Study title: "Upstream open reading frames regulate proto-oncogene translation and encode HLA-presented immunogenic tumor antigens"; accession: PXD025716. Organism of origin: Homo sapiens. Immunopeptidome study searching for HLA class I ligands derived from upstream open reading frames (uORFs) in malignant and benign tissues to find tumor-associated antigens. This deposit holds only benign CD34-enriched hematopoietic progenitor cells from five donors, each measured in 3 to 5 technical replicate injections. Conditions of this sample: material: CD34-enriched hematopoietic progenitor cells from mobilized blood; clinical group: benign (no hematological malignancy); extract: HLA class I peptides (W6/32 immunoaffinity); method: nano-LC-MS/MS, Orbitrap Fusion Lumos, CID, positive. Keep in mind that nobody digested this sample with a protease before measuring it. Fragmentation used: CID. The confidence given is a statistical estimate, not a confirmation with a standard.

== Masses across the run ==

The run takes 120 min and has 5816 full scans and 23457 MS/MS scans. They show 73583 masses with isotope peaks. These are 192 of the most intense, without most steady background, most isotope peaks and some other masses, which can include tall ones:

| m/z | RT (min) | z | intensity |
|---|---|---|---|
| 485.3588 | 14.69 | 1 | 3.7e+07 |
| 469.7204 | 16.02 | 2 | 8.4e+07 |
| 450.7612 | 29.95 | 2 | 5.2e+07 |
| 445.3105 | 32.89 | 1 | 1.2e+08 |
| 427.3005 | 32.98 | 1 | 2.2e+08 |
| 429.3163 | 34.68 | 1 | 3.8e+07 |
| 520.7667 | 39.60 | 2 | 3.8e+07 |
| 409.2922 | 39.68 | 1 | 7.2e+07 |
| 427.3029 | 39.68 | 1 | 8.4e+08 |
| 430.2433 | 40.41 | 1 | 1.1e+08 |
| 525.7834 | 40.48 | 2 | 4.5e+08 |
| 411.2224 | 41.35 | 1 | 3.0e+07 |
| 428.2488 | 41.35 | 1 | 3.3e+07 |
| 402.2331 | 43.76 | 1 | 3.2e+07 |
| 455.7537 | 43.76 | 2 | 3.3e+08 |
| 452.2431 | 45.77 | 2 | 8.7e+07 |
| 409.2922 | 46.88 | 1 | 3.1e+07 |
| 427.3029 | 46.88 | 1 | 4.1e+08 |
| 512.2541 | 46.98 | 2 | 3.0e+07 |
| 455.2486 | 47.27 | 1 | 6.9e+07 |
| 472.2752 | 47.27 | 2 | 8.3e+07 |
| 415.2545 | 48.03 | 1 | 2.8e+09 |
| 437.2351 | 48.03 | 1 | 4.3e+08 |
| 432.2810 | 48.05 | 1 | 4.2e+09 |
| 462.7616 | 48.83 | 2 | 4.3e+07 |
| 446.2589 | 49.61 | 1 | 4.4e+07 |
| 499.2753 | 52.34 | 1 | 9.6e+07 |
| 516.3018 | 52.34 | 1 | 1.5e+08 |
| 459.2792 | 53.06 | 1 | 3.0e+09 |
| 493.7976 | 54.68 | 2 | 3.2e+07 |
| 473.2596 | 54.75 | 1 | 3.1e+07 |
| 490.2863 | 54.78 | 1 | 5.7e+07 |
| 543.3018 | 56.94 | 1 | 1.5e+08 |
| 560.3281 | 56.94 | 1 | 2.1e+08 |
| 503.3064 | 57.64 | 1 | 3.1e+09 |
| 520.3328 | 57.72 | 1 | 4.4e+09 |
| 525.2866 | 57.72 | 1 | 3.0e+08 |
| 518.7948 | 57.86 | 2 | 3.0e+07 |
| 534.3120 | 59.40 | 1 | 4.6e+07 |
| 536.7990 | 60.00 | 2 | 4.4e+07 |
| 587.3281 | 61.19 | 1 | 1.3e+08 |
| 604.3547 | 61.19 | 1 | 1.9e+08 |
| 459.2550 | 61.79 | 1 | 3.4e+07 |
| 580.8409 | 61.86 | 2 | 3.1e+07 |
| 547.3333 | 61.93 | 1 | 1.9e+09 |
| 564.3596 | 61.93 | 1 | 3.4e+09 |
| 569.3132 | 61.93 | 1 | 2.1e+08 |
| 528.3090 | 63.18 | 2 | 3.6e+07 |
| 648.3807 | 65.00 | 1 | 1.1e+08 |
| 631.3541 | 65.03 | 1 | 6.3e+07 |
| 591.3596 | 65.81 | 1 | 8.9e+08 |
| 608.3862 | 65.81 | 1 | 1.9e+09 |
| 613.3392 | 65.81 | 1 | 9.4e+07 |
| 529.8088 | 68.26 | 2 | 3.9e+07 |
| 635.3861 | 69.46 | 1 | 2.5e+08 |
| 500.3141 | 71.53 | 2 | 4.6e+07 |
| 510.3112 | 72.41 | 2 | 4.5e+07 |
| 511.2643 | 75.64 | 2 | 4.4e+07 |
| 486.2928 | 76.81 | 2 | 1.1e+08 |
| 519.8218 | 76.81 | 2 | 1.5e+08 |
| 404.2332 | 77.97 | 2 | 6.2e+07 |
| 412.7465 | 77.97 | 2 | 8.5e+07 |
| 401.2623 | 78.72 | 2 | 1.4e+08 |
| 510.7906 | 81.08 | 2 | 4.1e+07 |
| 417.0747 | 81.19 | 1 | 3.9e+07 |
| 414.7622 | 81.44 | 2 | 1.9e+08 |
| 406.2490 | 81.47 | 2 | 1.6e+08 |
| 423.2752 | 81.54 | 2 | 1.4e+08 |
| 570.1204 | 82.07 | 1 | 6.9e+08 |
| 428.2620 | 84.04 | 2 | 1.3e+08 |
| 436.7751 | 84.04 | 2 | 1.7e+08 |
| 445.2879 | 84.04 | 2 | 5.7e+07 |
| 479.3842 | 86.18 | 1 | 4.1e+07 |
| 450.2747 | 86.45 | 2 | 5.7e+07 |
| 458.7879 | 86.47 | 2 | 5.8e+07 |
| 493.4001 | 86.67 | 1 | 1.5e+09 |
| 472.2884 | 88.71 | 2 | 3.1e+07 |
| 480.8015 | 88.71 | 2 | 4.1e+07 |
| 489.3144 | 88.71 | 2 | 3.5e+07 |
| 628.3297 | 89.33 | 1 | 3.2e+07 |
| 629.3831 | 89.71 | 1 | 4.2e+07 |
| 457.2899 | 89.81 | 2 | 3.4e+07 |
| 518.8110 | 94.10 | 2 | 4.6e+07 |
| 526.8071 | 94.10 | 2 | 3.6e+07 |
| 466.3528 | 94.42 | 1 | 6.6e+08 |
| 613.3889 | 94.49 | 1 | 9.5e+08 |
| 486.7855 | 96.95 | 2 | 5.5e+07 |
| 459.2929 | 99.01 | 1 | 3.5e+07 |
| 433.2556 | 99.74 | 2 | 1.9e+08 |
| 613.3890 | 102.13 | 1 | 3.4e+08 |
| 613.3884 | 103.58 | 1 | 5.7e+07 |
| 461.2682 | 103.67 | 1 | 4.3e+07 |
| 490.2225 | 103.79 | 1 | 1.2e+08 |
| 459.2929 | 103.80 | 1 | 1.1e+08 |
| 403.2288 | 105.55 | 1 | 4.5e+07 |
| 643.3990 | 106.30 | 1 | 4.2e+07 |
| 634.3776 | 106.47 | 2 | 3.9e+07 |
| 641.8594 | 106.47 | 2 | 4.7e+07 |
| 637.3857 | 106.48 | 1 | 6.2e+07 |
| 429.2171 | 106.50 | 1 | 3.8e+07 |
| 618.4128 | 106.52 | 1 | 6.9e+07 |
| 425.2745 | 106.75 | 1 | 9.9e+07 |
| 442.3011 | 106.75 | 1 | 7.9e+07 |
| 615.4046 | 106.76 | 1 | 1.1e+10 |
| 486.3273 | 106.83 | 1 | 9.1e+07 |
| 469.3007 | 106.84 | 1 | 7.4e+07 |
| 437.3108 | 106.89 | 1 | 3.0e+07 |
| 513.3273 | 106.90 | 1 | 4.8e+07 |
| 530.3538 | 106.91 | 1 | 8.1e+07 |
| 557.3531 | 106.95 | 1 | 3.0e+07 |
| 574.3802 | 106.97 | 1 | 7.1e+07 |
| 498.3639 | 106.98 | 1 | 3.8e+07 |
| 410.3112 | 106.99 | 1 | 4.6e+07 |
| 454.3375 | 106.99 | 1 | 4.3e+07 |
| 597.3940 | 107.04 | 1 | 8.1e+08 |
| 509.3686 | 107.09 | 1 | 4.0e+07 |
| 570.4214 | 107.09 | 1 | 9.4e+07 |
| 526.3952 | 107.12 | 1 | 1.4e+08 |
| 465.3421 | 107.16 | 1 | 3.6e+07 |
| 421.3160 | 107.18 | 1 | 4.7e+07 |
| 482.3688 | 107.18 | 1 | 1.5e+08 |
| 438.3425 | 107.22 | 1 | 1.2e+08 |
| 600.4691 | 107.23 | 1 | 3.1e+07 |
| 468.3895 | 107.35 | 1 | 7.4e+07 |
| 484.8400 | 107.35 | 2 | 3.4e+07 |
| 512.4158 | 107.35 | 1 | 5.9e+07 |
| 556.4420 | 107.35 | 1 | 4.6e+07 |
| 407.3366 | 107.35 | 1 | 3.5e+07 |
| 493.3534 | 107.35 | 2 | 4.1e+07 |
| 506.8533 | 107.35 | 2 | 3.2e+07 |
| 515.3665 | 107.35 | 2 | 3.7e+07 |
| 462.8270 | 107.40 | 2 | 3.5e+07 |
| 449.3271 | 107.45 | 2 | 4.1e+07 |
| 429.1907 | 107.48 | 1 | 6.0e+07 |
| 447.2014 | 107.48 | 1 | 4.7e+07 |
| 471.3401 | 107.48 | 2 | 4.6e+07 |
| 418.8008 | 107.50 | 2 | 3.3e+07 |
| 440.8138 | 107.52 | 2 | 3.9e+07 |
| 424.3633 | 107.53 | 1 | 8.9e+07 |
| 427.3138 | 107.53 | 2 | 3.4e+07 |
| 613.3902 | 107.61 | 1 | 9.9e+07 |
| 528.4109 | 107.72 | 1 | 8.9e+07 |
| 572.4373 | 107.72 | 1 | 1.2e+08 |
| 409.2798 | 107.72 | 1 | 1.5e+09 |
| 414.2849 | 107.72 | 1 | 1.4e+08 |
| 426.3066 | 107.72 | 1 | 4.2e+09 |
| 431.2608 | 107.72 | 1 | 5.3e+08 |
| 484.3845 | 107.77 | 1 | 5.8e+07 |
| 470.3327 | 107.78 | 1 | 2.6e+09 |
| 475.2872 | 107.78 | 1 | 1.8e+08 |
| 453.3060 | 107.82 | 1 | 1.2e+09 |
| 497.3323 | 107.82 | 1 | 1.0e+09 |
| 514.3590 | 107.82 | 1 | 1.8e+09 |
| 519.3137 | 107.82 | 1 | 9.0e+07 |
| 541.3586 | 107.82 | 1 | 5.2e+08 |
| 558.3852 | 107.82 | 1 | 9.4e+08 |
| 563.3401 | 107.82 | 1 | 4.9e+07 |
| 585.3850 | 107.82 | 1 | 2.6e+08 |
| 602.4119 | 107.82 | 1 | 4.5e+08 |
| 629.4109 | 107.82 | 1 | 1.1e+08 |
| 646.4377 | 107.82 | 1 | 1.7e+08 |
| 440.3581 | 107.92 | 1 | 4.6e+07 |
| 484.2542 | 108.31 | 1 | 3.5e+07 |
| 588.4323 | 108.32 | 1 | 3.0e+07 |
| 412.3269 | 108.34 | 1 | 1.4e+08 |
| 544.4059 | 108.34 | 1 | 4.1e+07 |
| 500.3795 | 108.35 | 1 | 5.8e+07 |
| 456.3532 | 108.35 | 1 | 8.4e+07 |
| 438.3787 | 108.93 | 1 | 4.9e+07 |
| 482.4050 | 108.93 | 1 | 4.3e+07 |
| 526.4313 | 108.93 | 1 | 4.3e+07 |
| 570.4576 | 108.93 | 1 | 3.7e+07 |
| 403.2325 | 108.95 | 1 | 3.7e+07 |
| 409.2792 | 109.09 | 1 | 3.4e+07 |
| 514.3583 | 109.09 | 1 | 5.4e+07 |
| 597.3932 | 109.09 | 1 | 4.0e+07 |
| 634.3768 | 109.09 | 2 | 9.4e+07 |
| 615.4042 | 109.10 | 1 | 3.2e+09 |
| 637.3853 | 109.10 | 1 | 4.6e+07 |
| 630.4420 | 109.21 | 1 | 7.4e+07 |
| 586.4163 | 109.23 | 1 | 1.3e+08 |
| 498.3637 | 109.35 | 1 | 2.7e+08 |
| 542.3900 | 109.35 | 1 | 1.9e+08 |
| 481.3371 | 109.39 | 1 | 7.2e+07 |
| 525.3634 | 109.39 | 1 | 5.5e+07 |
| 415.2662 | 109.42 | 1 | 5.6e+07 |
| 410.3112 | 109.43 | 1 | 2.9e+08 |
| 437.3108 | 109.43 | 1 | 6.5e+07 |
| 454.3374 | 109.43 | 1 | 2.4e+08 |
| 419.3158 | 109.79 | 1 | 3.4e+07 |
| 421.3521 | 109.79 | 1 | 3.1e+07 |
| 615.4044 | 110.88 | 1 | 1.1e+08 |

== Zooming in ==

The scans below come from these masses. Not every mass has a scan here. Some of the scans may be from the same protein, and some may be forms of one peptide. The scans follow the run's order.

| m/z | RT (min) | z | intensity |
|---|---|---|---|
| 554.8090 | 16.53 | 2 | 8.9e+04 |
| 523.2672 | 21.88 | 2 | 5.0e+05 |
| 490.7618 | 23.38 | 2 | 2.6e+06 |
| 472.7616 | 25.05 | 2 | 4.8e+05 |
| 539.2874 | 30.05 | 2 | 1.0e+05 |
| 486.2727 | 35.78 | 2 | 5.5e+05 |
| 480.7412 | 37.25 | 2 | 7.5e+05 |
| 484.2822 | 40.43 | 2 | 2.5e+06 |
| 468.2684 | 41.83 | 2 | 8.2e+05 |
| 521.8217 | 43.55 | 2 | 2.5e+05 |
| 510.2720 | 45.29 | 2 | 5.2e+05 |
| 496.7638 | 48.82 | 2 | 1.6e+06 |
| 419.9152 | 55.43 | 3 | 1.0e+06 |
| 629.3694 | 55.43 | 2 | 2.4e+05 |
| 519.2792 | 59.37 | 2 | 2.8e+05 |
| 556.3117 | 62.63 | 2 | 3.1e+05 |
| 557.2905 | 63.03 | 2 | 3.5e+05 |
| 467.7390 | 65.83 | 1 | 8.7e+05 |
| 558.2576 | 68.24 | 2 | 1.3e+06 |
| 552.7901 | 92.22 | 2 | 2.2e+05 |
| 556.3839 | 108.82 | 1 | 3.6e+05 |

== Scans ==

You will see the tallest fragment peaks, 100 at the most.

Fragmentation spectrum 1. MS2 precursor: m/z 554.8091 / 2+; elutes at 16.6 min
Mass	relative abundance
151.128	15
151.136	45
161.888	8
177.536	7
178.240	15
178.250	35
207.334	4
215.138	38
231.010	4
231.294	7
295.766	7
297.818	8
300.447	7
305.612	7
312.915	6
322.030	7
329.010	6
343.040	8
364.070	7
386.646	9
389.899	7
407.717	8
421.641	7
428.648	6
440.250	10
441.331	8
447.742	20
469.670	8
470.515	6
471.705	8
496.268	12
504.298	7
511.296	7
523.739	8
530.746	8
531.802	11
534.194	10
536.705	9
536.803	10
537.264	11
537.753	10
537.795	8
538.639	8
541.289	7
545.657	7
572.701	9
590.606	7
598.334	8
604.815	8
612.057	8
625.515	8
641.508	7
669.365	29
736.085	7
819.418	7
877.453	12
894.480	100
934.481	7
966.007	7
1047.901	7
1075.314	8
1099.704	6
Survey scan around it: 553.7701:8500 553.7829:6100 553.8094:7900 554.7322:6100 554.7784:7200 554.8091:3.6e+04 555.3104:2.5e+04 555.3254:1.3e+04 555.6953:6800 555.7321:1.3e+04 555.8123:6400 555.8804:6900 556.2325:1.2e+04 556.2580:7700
Ion assignments: 215.138 = y2 +PV; 440.250 = y4 +PQ; 598.334 = b5; 669.365 = b6 +A; 894.480 = b8 +PQ; 447.742 = b8++; 496.268 = b9++ +P; 877.453 = b8-NH3
Matches:
  KRSPEAPQPV 90%

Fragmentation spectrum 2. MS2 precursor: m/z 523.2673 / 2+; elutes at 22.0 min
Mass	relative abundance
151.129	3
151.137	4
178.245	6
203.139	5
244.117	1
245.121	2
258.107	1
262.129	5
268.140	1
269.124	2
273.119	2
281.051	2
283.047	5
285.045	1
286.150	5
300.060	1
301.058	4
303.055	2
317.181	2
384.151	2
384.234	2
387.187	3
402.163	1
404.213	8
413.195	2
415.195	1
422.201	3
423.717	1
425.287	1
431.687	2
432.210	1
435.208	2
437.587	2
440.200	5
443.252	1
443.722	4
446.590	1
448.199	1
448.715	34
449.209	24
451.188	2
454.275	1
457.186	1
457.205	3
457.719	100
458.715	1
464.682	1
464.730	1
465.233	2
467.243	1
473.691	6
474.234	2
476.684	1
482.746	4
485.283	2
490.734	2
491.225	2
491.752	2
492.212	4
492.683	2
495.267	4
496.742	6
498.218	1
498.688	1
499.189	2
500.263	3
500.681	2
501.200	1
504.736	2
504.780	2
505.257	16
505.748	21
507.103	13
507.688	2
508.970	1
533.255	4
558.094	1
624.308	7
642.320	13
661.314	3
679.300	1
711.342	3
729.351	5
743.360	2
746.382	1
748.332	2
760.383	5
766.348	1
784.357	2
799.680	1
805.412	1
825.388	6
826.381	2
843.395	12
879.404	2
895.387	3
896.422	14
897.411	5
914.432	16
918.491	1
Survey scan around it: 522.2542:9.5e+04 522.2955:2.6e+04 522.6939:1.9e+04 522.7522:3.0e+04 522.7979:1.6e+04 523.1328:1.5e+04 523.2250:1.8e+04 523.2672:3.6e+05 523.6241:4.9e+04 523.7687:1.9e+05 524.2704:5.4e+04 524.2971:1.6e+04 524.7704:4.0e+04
Ion assignments: 203.139 = y2 +AL; 317.181 = y3 +N; 404.213 = y4 +S; 533.255 = y5 +E; 661.314 = y6 +Q; 760.383 = y7 +V; 286.150 = b2 +ER; 642.320 = b5 +VQE; 729.351 = b6 +S; 843.395 = b7 +N; 422.201 = b7++; 914.432 = b8 +A; 457.719 = b8++; 387.187 = y4-NH3; 743.360 = y7-NH3; 268.140 = b2-H2O; 269.124 = b2-NH3; 495.267 = b4-H2O; 624.308 = b5-H2O; 711.342 = b6-H2O; 825.388 = b7-H2O; 413.195 = b7-H2O++; 896.422 = b8-H2O; 897.411 = b8-NH3; 448.715 = b8-H2O++; 449.209 = b8-NH3++; 258.107 = int. QE; 273.119 = int. SNA; 384.234 = int. RVQ; 402.163 = int. ESNA
Matches:
  ERVQESNAL 99%

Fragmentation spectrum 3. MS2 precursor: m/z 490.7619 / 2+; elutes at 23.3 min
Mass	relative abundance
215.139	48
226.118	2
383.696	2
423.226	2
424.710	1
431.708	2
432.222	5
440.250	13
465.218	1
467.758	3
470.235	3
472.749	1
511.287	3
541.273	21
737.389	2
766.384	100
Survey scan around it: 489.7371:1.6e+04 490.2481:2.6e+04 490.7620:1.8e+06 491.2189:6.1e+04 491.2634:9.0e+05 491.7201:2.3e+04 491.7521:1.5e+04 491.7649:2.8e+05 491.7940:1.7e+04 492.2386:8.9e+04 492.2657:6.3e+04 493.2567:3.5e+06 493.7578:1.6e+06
Compared with scan 1, the neutral mass is about 128.09 Da lighter. The peaks in common include that scan's y2 and y4. Moved by the same mass, divided by the ion's charge: that scan's b5 to 470.235 (b4 here), b6 to 541.273 (b5 here), b8 to 766.384 (b7 here), b8++ to 383.696 (b7++ here), b9++ to 432.222 (b8++ here).
Ion assignments: 215.139 = y2 +PV; 440.250 = y4 +PQ; 511.287 = y5 +A; 737.389 = y7 +PE; 470.235 = b4; 541.273 = b5 +A; 766.384 = b7 +PQ; 383.696 = b7++; 432.222 = b8++ +P; 423.226 = y4-NH3; 226.118 = int. PQ
Matches:
  RSPEAPQPV 99%

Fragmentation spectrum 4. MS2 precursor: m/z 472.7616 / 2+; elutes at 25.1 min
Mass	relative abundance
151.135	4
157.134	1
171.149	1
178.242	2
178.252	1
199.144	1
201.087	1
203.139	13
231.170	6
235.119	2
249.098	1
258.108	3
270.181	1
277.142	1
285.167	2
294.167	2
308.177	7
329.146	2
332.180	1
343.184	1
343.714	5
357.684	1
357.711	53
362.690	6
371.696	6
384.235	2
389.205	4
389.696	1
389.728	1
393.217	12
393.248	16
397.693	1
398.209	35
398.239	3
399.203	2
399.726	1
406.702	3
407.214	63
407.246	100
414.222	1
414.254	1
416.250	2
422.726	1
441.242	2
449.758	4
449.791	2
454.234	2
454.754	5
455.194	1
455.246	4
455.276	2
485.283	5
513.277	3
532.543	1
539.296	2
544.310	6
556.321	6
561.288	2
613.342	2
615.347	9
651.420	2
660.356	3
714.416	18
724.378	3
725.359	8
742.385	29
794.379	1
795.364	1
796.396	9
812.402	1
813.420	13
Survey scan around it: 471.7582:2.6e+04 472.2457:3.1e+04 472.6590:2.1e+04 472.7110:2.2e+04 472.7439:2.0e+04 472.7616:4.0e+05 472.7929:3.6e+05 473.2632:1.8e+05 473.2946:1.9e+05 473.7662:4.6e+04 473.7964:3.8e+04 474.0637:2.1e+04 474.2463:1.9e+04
Ion assignments: 203.139 = y2 +AL; 332.180 = y3 +E; 389.205 = y4 +G; 561.288 = y6 +TA; 660.356 = y7 +V; 285.167 = b2 +QR; 384.235 = b3 +V; 485.283 = b4 +T; 556.321 = b5 +A; 613.342 = b6 +G; 742.385 = b7 +E; 371.696 = b7++; 813.420 = b8 +A; 407.214 = b8++; 399.726 = y8-H2O++; 539.296 = b5-NH3; 724.378 = b7-H2O; 725.359 = b7-NH3; 362.690 = b7-H2O++; 796.396 = b8-NH3; 398.209 = b8-H2O++; 201.087 = int. EA; 258.108 = int. AGE; 329.146 = int. AGEA
Matches:
  QRVTAGEAL 99%
Likely interfering peptide: HRHIAVVL, charge 2, m/z 472.79; its peaks: 231.170 = y2; 294.167 = b2; 544.310 = b4; 615.347 = b5; 651.420 = y6; 714.416 = b6

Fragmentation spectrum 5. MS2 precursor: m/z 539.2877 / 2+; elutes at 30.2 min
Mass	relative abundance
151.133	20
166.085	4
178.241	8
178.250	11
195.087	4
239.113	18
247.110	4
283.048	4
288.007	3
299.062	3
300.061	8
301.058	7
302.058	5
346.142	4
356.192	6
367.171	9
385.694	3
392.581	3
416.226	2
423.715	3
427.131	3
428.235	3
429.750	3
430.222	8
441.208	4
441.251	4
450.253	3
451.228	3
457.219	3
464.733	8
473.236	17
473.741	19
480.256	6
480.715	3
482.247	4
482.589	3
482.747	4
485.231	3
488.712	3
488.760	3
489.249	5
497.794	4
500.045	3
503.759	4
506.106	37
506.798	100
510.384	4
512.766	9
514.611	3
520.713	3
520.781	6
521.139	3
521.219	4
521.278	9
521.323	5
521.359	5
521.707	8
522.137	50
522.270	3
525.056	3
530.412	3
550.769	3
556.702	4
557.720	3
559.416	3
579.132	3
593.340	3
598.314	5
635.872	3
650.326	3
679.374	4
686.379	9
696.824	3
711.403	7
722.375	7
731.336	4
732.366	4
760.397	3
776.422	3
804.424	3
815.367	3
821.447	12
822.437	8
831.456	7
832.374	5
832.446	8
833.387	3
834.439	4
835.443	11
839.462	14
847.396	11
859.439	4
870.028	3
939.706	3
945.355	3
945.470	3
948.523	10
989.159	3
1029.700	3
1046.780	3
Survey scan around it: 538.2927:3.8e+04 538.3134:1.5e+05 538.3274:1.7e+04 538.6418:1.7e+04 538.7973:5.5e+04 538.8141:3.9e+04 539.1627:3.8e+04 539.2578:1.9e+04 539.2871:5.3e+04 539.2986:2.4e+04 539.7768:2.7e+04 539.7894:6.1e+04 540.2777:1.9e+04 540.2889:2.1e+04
Ion assignments: 356.192 = y3 +HSL; 485.231 = y4 +E; 598.314 = y5 +L; 711.403 = y6 +L; 839.462 = y7 +Q; 488.760 = y8++ +H; 239.113 = b2 +TH; 367.171 = b3 +Q; 480.256 = b4 +L; 593.340 = b5 +L; 722.375 = b6 +E; 859.439 = b7 +H; 430.222 = b7++; 473.741 = b8++ +S; 821.447 = y7-H2O; 822.437 = y7-NH3; 464.733 = b8-H2O++
Matches:
  THQLLEHSL 99%

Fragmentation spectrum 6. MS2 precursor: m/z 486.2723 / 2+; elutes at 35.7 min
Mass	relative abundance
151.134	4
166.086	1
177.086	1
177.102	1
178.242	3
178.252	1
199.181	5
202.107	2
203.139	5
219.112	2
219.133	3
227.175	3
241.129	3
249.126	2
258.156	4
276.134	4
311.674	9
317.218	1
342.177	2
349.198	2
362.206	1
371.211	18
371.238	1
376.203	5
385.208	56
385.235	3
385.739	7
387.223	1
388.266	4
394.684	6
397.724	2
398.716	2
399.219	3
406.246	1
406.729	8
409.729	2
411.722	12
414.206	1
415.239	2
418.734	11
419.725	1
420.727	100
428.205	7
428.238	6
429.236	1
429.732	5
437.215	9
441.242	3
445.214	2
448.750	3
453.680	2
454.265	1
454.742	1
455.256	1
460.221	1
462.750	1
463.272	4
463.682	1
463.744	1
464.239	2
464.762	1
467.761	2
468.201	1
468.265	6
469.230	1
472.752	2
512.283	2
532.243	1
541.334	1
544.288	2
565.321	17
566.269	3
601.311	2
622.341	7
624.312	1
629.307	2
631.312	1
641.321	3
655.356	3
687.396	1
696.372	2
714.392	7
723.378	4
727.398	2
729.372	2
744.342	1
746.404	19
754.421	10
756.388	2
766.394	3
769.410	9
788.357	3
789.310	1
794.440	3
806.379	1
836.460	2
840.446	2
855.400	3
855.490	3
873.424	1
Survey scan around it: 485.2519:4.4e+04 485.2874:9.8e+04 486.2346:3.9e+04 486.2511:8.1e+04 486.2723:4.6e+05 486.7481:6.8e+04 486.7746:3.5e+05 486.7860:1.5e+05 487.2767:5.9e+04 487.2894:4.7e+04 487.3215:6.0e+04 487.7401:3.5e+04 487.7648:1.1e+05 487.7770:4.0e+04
Ion assignments: 203.139 = y2 +AL; 544.288 = y5 +HGF; 601.311 = y6 +G; 714.392 = y7 +I; 258.156 = b2 +TR; 371.238 = b3 +I; 565.321 = b5 +GH; 622.341 = b6 +G; 311.674 = b6++; 769.410 = b7 +F; 385.208 = b7++; 840.446 = b8 +A; 420.727 = b8++; 241.129 = b2-NH3; 376.203 = b7-H2O++; 411.722 = b8-H2O++; 219.112 = int. FA; 276.134 = int. GFA
Matches:
  TRIGHGFAL 99%

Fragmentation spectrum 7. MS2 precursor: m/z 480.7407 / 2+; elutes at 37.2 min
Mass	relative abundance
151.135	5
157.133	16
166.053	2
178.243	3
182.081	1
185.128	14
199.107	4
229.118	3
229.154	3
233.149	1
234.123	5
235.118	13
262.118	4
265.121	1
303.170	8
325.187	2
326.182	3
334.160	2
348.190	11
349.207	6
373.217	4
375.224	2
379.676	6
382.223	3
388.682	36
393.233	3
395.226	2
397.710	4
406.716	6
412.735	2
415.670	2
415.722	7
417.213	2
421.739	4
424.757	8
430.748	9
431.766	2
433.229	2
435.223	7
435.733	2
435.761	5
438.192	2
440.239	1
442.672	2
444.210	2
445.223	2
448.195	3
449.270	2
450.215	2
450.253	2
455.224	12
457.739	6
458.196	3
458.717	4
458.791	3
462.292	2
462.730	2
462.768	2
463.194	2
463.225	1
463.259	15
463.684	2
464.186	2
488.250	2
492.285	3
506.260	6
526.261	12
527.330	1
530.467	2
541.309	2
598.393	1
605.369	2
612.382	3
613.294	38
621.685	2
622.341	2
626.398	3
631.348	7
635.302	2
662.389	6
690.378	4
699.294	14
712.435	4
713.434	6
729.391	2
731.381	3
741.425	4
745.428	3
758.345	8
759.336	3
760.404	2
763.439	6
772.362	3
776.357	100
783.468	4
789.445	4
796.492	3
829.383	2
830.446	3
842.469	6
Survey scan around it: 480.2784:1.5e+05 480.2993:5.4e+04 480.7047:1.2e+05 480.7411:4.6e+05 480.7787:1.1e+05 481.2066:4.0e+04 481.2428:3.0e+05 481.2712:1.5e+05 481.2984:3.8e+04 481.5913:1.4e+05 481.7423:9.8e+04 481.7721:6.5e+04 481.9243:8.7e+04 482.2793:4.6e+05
Ion assignments: 326.182 = y3 +HGL; 455.224 = y4 +E; 526.261 = y5 +A; 613.294 = y6 +S; 776.357 = y7 +Y; 388.682 = y7++; 445.223 = y8++ +L; 185.128 = b2 +AL; 348.190 = b3 +Y; 435.223 = b4 +S; 506.260 = b5 +A; 635.302 = b6 +E; 772.362 = b7 +H; 829.383 = b8 +G; 758.345 = y7-H2O; 379.676 = y7-H2O++; 417.213 = b4-H2O; 488.250 = b5-H2O; 157.133 = a2
Matches:
  ALYSAEHGL 99%
Likely interfering peptide: TPTGIKVVM[+15.9949], charge 2, m/z 481.27; its peaks: 166.053 = y1; 199.107 = b2; 265.121 = y2; 492.285 = y4; 605.369 = y5; 662.389 = y6; 763.439 = y7; 796.492 = b8

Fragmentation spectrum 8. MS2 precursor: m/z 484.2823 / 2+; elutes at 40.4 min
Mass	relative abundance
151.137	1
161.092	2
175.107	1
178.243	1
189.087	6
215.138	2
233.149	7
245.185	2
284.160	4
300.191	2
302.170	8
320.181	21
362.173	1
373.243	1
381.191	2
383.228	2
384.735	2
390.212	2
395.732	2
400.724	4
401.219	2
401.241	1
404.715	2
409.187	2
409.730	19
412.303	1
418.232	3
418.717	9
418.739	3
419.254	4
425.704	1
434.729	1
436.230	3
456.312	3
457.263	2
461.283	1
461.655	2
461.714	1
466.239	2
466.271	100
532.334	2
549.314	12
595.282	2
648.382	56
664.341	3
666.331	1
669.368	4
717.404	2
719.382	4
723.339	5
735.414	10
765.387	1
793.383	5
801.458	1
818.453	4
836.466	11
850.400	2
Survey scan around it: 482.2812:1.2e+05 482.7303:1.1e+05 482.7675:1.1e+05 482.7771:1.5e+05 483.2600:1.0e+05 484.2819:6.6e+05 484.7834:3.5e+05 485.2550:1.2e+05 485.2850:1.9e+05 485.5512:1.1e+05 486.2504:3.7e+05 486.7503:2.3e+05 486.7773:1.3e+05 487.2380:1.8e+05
Ion assignments: 233.149 = y2 +TL; 320.181 = y3 +S; 419.254 = y4 +V; 532.334 = y5 +I; 436.230 = b4; 549.314 = b5 +I; 648.382 = b6 +V; 735.414 = b7 +S; 836.466 = b8 +T; 418.739 = b8++; 215.138 = y2-H2O; 302.170 = y3-H2O; 401.241 = y4-H2O; 717.404 = b7-H2O; 818.453 = b8-H2O; 409.730 = b8-H2O++; 161.092 = int. ST-CO; 189.087 = int. ST; 300.191 = int. IVS
Matches:
  VHAQIVSTL 99%

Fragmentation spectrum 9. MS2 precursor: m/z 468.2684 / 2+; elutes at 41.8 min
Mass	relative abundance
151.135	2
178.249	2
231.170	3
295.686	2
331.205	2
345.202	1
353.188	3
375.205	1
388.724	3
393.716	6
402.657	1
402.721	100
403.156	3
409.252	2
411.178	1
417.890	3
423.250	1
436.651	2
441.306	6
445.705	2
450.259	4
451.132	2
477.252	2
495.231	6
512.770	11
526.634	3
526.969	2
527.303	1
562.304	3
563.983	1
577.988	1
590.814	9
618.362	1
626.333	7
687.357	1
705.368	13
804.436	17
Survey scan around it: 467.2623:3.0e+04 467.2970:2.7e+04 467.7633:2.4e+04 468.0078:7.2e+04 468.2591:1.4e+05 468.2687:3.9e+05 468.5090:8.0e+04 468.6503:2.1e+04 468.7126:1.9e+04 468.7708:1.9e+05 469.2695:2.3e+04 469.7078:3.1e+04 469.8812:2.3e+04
Ion assignments: 231.170 = y2 +VL; 441.306 = y4 +PL; 495.231 = b5; 705.368 = b7 +PL; 353.188 = b7++; 804.436 = b8 +V; 402.721 = b8++; 687.357 = b7-H2O; 393.716 = b8-H2O++
Matches:
  HQGATPLVL 85%
  something else 15%

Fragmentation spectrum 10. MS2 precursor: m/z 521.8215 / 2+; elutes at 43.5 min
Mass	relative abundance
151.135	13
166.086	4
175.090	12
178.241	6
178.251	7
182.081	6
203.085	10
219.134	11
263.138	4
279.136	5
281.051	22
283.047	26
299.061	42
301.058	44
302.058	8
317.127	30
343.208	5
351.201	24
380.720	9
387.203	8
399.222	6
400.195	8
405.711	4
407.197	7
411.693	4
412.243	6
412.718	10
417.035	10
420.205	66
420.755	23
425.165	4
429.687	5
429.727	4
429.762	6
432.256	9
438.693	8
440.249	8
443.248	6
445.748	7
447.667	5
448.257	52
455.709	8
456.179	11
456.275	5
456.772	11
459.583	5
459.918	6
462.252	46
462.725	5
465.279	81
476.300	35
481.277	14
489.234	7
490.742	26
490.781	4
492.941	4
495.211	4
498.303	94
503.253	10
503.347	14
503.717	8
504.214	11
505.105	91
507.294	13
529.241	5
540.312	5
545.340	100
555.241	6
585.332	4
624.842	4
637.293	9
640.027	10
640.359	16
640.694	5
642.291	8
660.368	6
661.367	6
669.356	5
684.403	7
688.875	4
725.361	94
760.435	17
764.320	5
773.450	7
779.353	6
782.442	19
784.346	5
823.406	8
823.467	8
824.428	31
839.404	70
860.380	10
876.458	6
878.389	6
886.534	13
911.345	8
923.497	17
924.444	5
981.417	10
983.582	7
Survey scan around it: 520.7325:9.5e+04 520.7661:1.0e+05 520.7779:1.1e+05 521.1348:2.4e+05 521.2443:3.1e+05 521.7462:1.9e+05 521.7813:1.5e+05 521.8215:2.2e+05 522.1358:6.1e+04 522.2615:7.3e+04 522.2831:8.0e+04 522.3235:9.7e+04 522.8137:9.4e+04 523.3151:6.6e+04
Ion assignments: 545.340 = y5; 660.368 = y6 +D; 773.450 = y7 +L; 886.534 = y8 +L; 498.303 = b4; 585.332 = b5 +S; 684.403 = b6 +V; 420.755 = b7++ +R; 456.275 = b8++ +A; 481.277 = b4-NH3; 412.243 = b7-NH3++
Matches:
  RLLDSVRAI 99%
Likely interfering peptide: AMNPVEHPF, charge 2, m/z 521.24; its peaks: 166.086 = y1; 203.085 = b2; 263.138 = y2; 317.127 = b3; 400.195 = y3; 529.241 = y4; 642.291 = b6; 725.361 = y6; 779.353 = b7; 839.404 = y7

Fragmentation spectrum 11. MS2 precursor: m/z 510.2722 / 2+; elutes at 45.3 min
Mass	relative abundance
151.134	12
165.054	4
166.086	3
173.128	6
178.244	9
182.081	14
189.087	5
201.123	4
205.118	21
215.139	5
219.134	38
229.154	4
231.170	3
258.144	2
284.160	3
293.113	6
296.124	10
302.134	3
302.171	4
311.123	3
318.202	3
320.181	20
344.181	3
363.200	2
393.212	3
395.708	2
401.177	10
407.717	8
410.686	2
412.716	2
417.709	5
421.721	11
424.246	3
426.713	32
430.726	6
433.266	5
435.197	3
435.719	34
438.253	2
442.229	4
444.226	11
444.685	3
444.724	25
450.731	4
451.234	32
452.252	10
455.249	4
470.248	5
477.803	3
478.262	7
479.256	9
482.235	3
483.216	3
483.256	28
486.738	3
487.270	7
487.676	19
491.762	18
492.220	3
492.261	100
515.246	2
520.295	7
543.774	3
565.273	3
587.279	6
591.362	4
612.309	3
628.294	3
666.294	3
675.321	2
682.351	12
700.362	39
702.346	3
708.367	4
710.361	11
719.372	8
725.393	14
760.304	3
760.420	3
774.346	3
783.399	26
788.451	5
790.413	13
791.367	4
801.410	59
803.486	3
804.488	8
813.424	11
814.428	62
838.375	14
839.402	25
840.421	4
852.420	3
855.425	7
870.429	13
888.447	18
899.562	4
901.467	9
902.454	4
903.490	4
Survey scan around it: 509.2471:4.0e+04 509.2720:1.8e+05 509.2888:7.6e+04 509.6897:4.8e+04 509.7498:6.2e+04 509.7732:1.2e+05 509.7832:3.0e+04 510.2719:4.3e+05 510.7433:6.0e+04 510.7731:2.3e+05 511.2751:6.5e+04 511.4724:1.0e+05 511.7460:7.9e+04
Ion assignments: 219.134 = y2 +SL; 320.181 = y3 +T; 433.266 = y4 +L; 520.295 = y5 +S; 401.177 = b3 +ERD; 587.279 = b5 +VS; 700.362 = b6 +L; 801.410 = b7 +T; 888.447 = b8 +S; 444.724 = b8++; 201.123 = y2-H2O; 302.171 = y3-H2O; 482.235 = b4-H2O; 483.216 = b4-NH3; 682.351 = b6-H2O; 783.399 = b7-H2O; 870.429 = b8-H2O; 435.719 = b8-H2O++
Matches:
  ERDVSLTSL 99%
Likely interfering peptide: TAEPTQQVF, charge 2, m/z 510.75; its peaks: 166.086 = y1; 302.134 = b3; 393.212 = y3; 628.294 = b6; 719.372 = y6; 855.425 = b8

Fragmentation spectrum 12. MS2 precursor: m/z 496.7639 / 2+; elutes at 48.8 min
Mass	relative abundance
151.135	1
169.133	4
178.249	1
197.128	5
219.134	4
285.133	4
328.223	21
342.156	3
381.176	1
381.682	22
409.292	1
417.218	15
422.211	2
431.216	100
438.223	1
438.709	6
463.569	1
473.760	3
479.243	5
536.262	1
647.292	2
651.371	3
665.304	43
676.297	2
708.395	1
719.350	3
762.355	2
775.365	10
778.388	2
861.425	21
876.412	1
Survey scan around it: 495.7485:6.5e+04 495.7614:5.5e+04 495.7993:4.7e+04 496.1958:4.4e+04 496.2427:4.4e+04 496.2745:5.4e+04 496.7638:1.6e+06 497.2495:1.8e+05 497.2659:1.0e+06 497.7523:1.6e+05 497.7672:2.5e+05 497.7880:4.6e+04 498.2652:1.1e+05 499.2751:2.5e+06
Ion assignments: 328.223 = y3 +PVL; 651.371 = y6 +PPE; 708.395 = y7 +G; 285.133 = b2 +FH; 342.156 = b3 +G; 536.262 = b5 +PP; 665.304 = b6 +E; 762.355 = b7 +P; 381.682 = b7++; 861.425 = b8 +V; 431.216 = b8++; 647.292 = b6-H2O; 422.211 = b8-H2O++; 169.133 = int. PV-CO; 197.128 = int. PV; 381.176 = int. GPPE
Matches:
  FHGPPEPVL 99%

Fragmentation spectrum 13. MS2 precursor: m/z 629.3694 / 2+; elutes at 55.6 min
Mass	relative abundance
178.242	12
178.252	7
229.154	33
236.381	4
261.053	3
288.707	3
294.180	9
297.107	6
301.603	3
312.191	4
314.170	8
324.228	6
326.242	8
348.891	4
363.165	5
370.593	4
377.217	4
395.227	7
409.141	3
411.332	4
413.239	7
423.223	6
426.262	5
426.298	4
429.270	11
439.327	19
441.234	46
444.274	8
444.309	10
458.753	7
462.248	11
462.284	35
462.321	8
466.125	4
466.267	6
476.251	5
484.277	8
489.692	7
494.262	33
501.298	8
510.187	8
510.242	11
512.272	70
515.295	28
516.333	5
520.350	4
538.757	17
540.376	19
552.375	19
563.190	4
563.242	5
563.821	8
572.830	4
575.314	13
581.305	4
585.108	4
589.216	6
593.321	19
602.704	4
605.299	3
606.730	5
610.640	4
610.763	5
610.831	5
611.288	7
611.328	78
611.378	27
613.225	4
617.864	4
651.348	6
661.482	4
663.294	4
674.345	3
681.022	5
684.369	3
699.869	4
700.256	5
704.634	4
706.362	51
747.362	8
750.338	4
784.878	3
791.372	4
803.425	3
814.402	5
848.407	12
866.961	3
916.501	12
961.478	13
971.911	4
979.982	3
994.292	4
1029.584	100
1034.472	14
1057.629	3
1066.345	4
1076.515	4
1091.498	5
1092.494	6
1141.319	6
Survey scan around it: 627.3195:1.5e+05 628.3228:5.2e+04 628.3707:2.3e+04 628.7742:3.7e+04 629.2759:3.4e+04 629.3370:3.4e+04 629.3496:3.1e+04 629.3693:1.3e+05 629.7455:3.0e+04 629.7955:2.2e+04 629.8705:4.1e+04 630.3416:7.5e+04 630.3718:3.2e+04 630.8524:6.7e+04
Ion assignments: 229.154 = y2 +PI; 552.375 = y5 +PLL; 510.242 = b4; 706.362 = b6 +PV; 916.501 = b8 +PL; 458.753 = b8++; 1029.584 = b9 +L; 515.295 = b9++; 563.821 = b10++ +P; 324.228 = y3-H2O; 294.180 = int. PVP; 520.350 = int. PVPLL
Matches:
  SREHPVPLLPI 99%
Likely interfering peptide: FLHWYTGEGM[+15.9949], charge 2, m/z 628.77; its peaks: 409.141 = y4; 510.187 = y5; 747.362 = b5; 848.407 = b6; 1034.472 = b8; 1091.498 = b9

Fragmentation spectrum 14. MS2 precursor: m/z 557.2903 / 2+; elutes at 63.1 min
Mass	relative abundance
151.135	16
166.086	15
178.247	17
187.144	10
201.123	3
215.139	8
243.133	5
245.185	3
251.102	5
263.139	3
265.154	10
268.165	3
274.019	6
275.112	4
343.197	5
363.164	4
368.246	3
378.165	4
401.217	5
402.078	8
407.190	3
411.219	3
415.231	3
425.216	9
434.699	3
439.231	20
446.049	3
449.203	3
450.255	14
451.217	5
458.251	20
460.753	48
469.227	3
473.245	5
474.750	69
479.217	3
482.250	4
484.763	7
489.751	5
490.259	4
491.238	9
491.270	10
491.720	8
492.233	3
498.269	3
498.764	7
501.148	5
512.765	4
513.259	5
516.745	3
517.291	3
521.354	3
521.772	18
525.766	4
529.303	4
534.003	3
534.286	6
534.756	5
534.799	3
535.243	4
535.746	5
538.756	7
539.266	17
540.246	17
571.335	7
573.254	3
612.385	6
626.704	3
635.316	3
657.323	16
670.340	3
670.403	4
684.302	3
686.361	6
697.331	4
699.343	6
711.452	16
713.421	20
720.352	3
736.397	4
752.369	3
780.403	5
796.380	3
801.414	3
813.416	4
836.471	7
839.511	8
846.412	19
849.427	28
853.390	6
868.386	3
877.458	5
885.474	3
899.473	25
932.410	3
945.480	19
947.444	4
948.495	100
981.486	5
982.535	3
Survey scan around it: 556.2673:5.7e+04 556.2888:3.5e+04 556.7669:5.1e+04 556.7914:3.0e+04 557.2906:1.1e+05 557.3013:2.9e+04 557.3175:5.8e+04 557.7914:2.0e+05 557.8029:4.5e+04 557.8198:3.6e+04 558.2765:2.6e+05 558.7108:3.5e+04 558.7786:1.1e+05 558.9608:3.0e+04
Ion assignments: 166.086 = y1 +F; 265.154 = y2 +V; 699.343 = y5 +RDY; 846.412 = y6 +F; 945.480 = y7 +V; 473.245 = y7++; 521.772 = y8++ +P; 268.165 = b3 +APV; 415.231 = b4 +F; 571.335 = b5 +R; 686.361 = b6 +D; 849.427 = b7 +Y; 425.216 = b7++; 948.495 = b8 +V; 474.750 = b8++; 512.765 = y8-H2O++; 513.259 = y8-NH3++; 378.165 = int. DYV
Matches:
  APVFRDYVF 99%

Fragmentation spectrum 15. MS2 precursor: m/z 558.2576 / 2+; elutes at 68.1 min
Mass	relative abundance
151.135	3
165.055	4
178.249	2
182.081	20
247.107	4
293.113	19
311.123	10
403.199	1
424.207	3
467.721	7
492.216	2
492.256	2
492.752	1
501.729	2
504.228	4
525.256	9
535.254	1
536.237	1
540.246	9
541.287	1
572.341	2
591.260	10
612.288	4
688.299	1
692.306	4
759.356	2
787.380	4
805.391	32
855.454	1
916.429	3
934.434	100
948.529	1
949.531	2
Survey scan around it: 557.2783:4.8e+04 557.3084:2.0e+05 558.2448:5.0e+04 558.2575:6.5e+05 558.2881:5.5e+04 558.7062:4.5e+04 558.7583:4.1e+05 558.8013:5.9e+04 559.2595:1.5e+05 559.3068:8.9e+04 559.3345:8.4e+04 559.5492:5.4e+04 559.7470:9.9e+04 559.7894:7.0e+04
Ion assignments: 182.081 = y1 +Y; 311.123 = y2 +E; 424.207 = y3 +I; 525.256 = y4 +T; 612.288 = y5 +S; 759.356 = y6 +F; 504.228 = b4; 591.260 = b5 +S; 692.306 = b6 +T; 805.391 = b7 +I; 934.434 = b8 +E; 293.113 = y2-H2O; 787.380 = b7-H2O; 916.429 = b8-H2O
Matches:
  MPQFSTIEY 98%

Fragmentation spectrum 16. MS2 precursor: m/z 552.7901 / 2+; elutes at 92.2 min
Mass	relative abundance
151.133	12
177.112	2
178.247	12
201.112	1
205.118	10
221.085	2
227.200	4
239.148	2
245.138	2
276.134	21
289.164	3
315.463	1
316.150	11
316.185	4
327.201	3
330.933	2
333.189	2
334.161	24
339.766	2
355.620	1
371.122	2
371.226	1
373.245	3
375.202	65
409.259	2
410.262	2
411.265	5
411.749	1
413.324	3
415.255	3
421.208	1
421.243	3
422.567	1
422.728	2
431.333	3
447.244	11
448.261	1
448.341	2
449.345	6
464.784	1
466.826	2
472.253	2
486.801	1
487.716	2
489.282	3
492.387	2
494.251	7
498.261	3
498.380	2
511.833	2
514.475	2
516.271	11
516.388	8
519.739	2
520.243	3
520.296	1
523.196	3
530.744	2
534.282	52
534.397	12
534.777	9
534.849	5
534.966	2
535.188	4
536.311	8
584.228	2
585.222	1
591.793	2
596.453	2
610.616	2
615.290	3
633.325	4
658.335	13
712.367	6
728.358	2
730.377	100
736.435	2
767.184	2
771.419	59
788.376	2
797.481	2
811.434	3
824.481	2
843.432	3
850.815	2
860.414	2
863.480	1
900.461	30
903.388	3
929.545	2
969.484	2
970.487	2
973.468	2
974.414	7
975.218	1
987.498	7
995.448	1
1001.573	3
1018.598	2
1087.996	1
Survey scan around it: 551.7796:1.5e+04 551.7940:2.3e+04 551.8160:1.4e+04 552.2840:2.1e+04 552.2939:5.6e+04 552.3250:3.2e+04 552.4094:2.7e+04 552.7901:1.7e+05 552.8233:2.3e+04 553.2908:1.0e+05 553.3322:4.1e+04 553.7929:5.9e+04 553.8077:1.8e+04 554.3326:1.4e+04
Ion assignments: 205.118 = y2 +SV; 334.161 = y3 +E; 447.244 = y4 +L; 633.325 = y5 +W; 730.377 = y6 +P; 276.134 = b2 +FQ; 375.202 = b3 +V; 472.253 = b4 +P; 658.335 = b5 +W; 771.419 = b6 +L; 900.461 = b7 +E; 987.498 = b8 +S; 316.150 = y3-H2O; 712.367 = y6-H2O; 811.434 = y7-H2O; 969.484 = b8-H2O
Matches:
  FQVPWLESV 99%

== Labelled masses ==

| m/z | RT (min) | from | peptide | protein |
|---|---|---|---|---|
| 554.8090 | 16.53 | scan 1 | KRSPEAPQPV | HCLS1 |
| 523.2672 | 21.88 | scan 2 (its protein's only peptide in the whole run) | ERVQESNAL | KNL1 (rests on one peptide) |
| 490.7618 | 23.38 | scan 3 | RSPEAPQPV | HCLS1 |
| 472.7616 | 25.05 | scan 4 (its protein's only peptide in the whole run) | QRVTAGEAL | MAPK12 (rests on one peptide) |
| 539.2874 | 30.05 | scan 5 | THQLLEHSL | SREBF2 |
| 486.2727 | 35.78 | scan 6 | TRIGHGFAL | ADA2 |
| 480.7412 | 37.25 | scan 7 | ALYSAEHGL | POLE |
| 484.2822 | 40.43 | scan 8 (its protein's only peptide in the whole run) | VHAQIVSTL | MON1B (rests on one peptide) |
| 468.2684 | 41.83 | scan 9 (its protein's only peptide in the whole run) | HQGATPLVL | ANKRD46 (rests on one peptide) |
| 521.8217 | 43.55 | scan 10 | RLLDSVRAI | GEMIN4 |
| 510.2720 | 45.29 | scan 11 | ERDVSLTSL | GEMIN4 |
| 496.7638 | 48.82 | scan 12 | FHGPPEPVL | SEC23B |
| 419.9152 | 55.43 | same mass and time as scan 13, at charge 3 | SREHPVPLLPI | HCLS1 |
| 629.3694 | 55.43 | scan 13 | SREHPVPLLPI | HCLS1 |
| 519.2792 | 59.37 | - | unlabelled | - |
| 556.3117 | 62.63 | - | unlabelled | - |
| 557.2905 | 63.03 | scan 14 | APVFRDYVF | ADA2 |
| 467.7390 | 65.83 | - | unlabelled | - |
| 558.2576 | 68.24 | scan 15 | MPQFSTIEY | SEC23B |
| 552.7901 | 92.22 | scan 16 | FQVPWLESV | NAPRT |
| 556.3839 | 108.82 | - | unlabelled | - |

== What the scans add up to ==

- Scans 1, 3 and 13: 3 peptides of Hematopoietic lineage cell-specific protein (HCLS1, P14317). These scans cover residues 273-282 and 320-330 of its 486 residues.
- Scans 6 and 14: 2 peptides of Adenosine deaminase 2 (ADA2, Q9NZK5). These scans cover residues 221-229 and 380-388 of its 511 residues.
- Scans 10 and 11: 2 peptides of Gem-associated protein 4 (GEMIN4, P57678). These scans cover residues 297-305 and 949-957 of its 1058 residues.
- Scans 12 and 15: 2 peptides of Protein transport protein Sec23B (SEC23B, Q15437). These scans cover residues 111-119 and 630-638 of its 767 residues.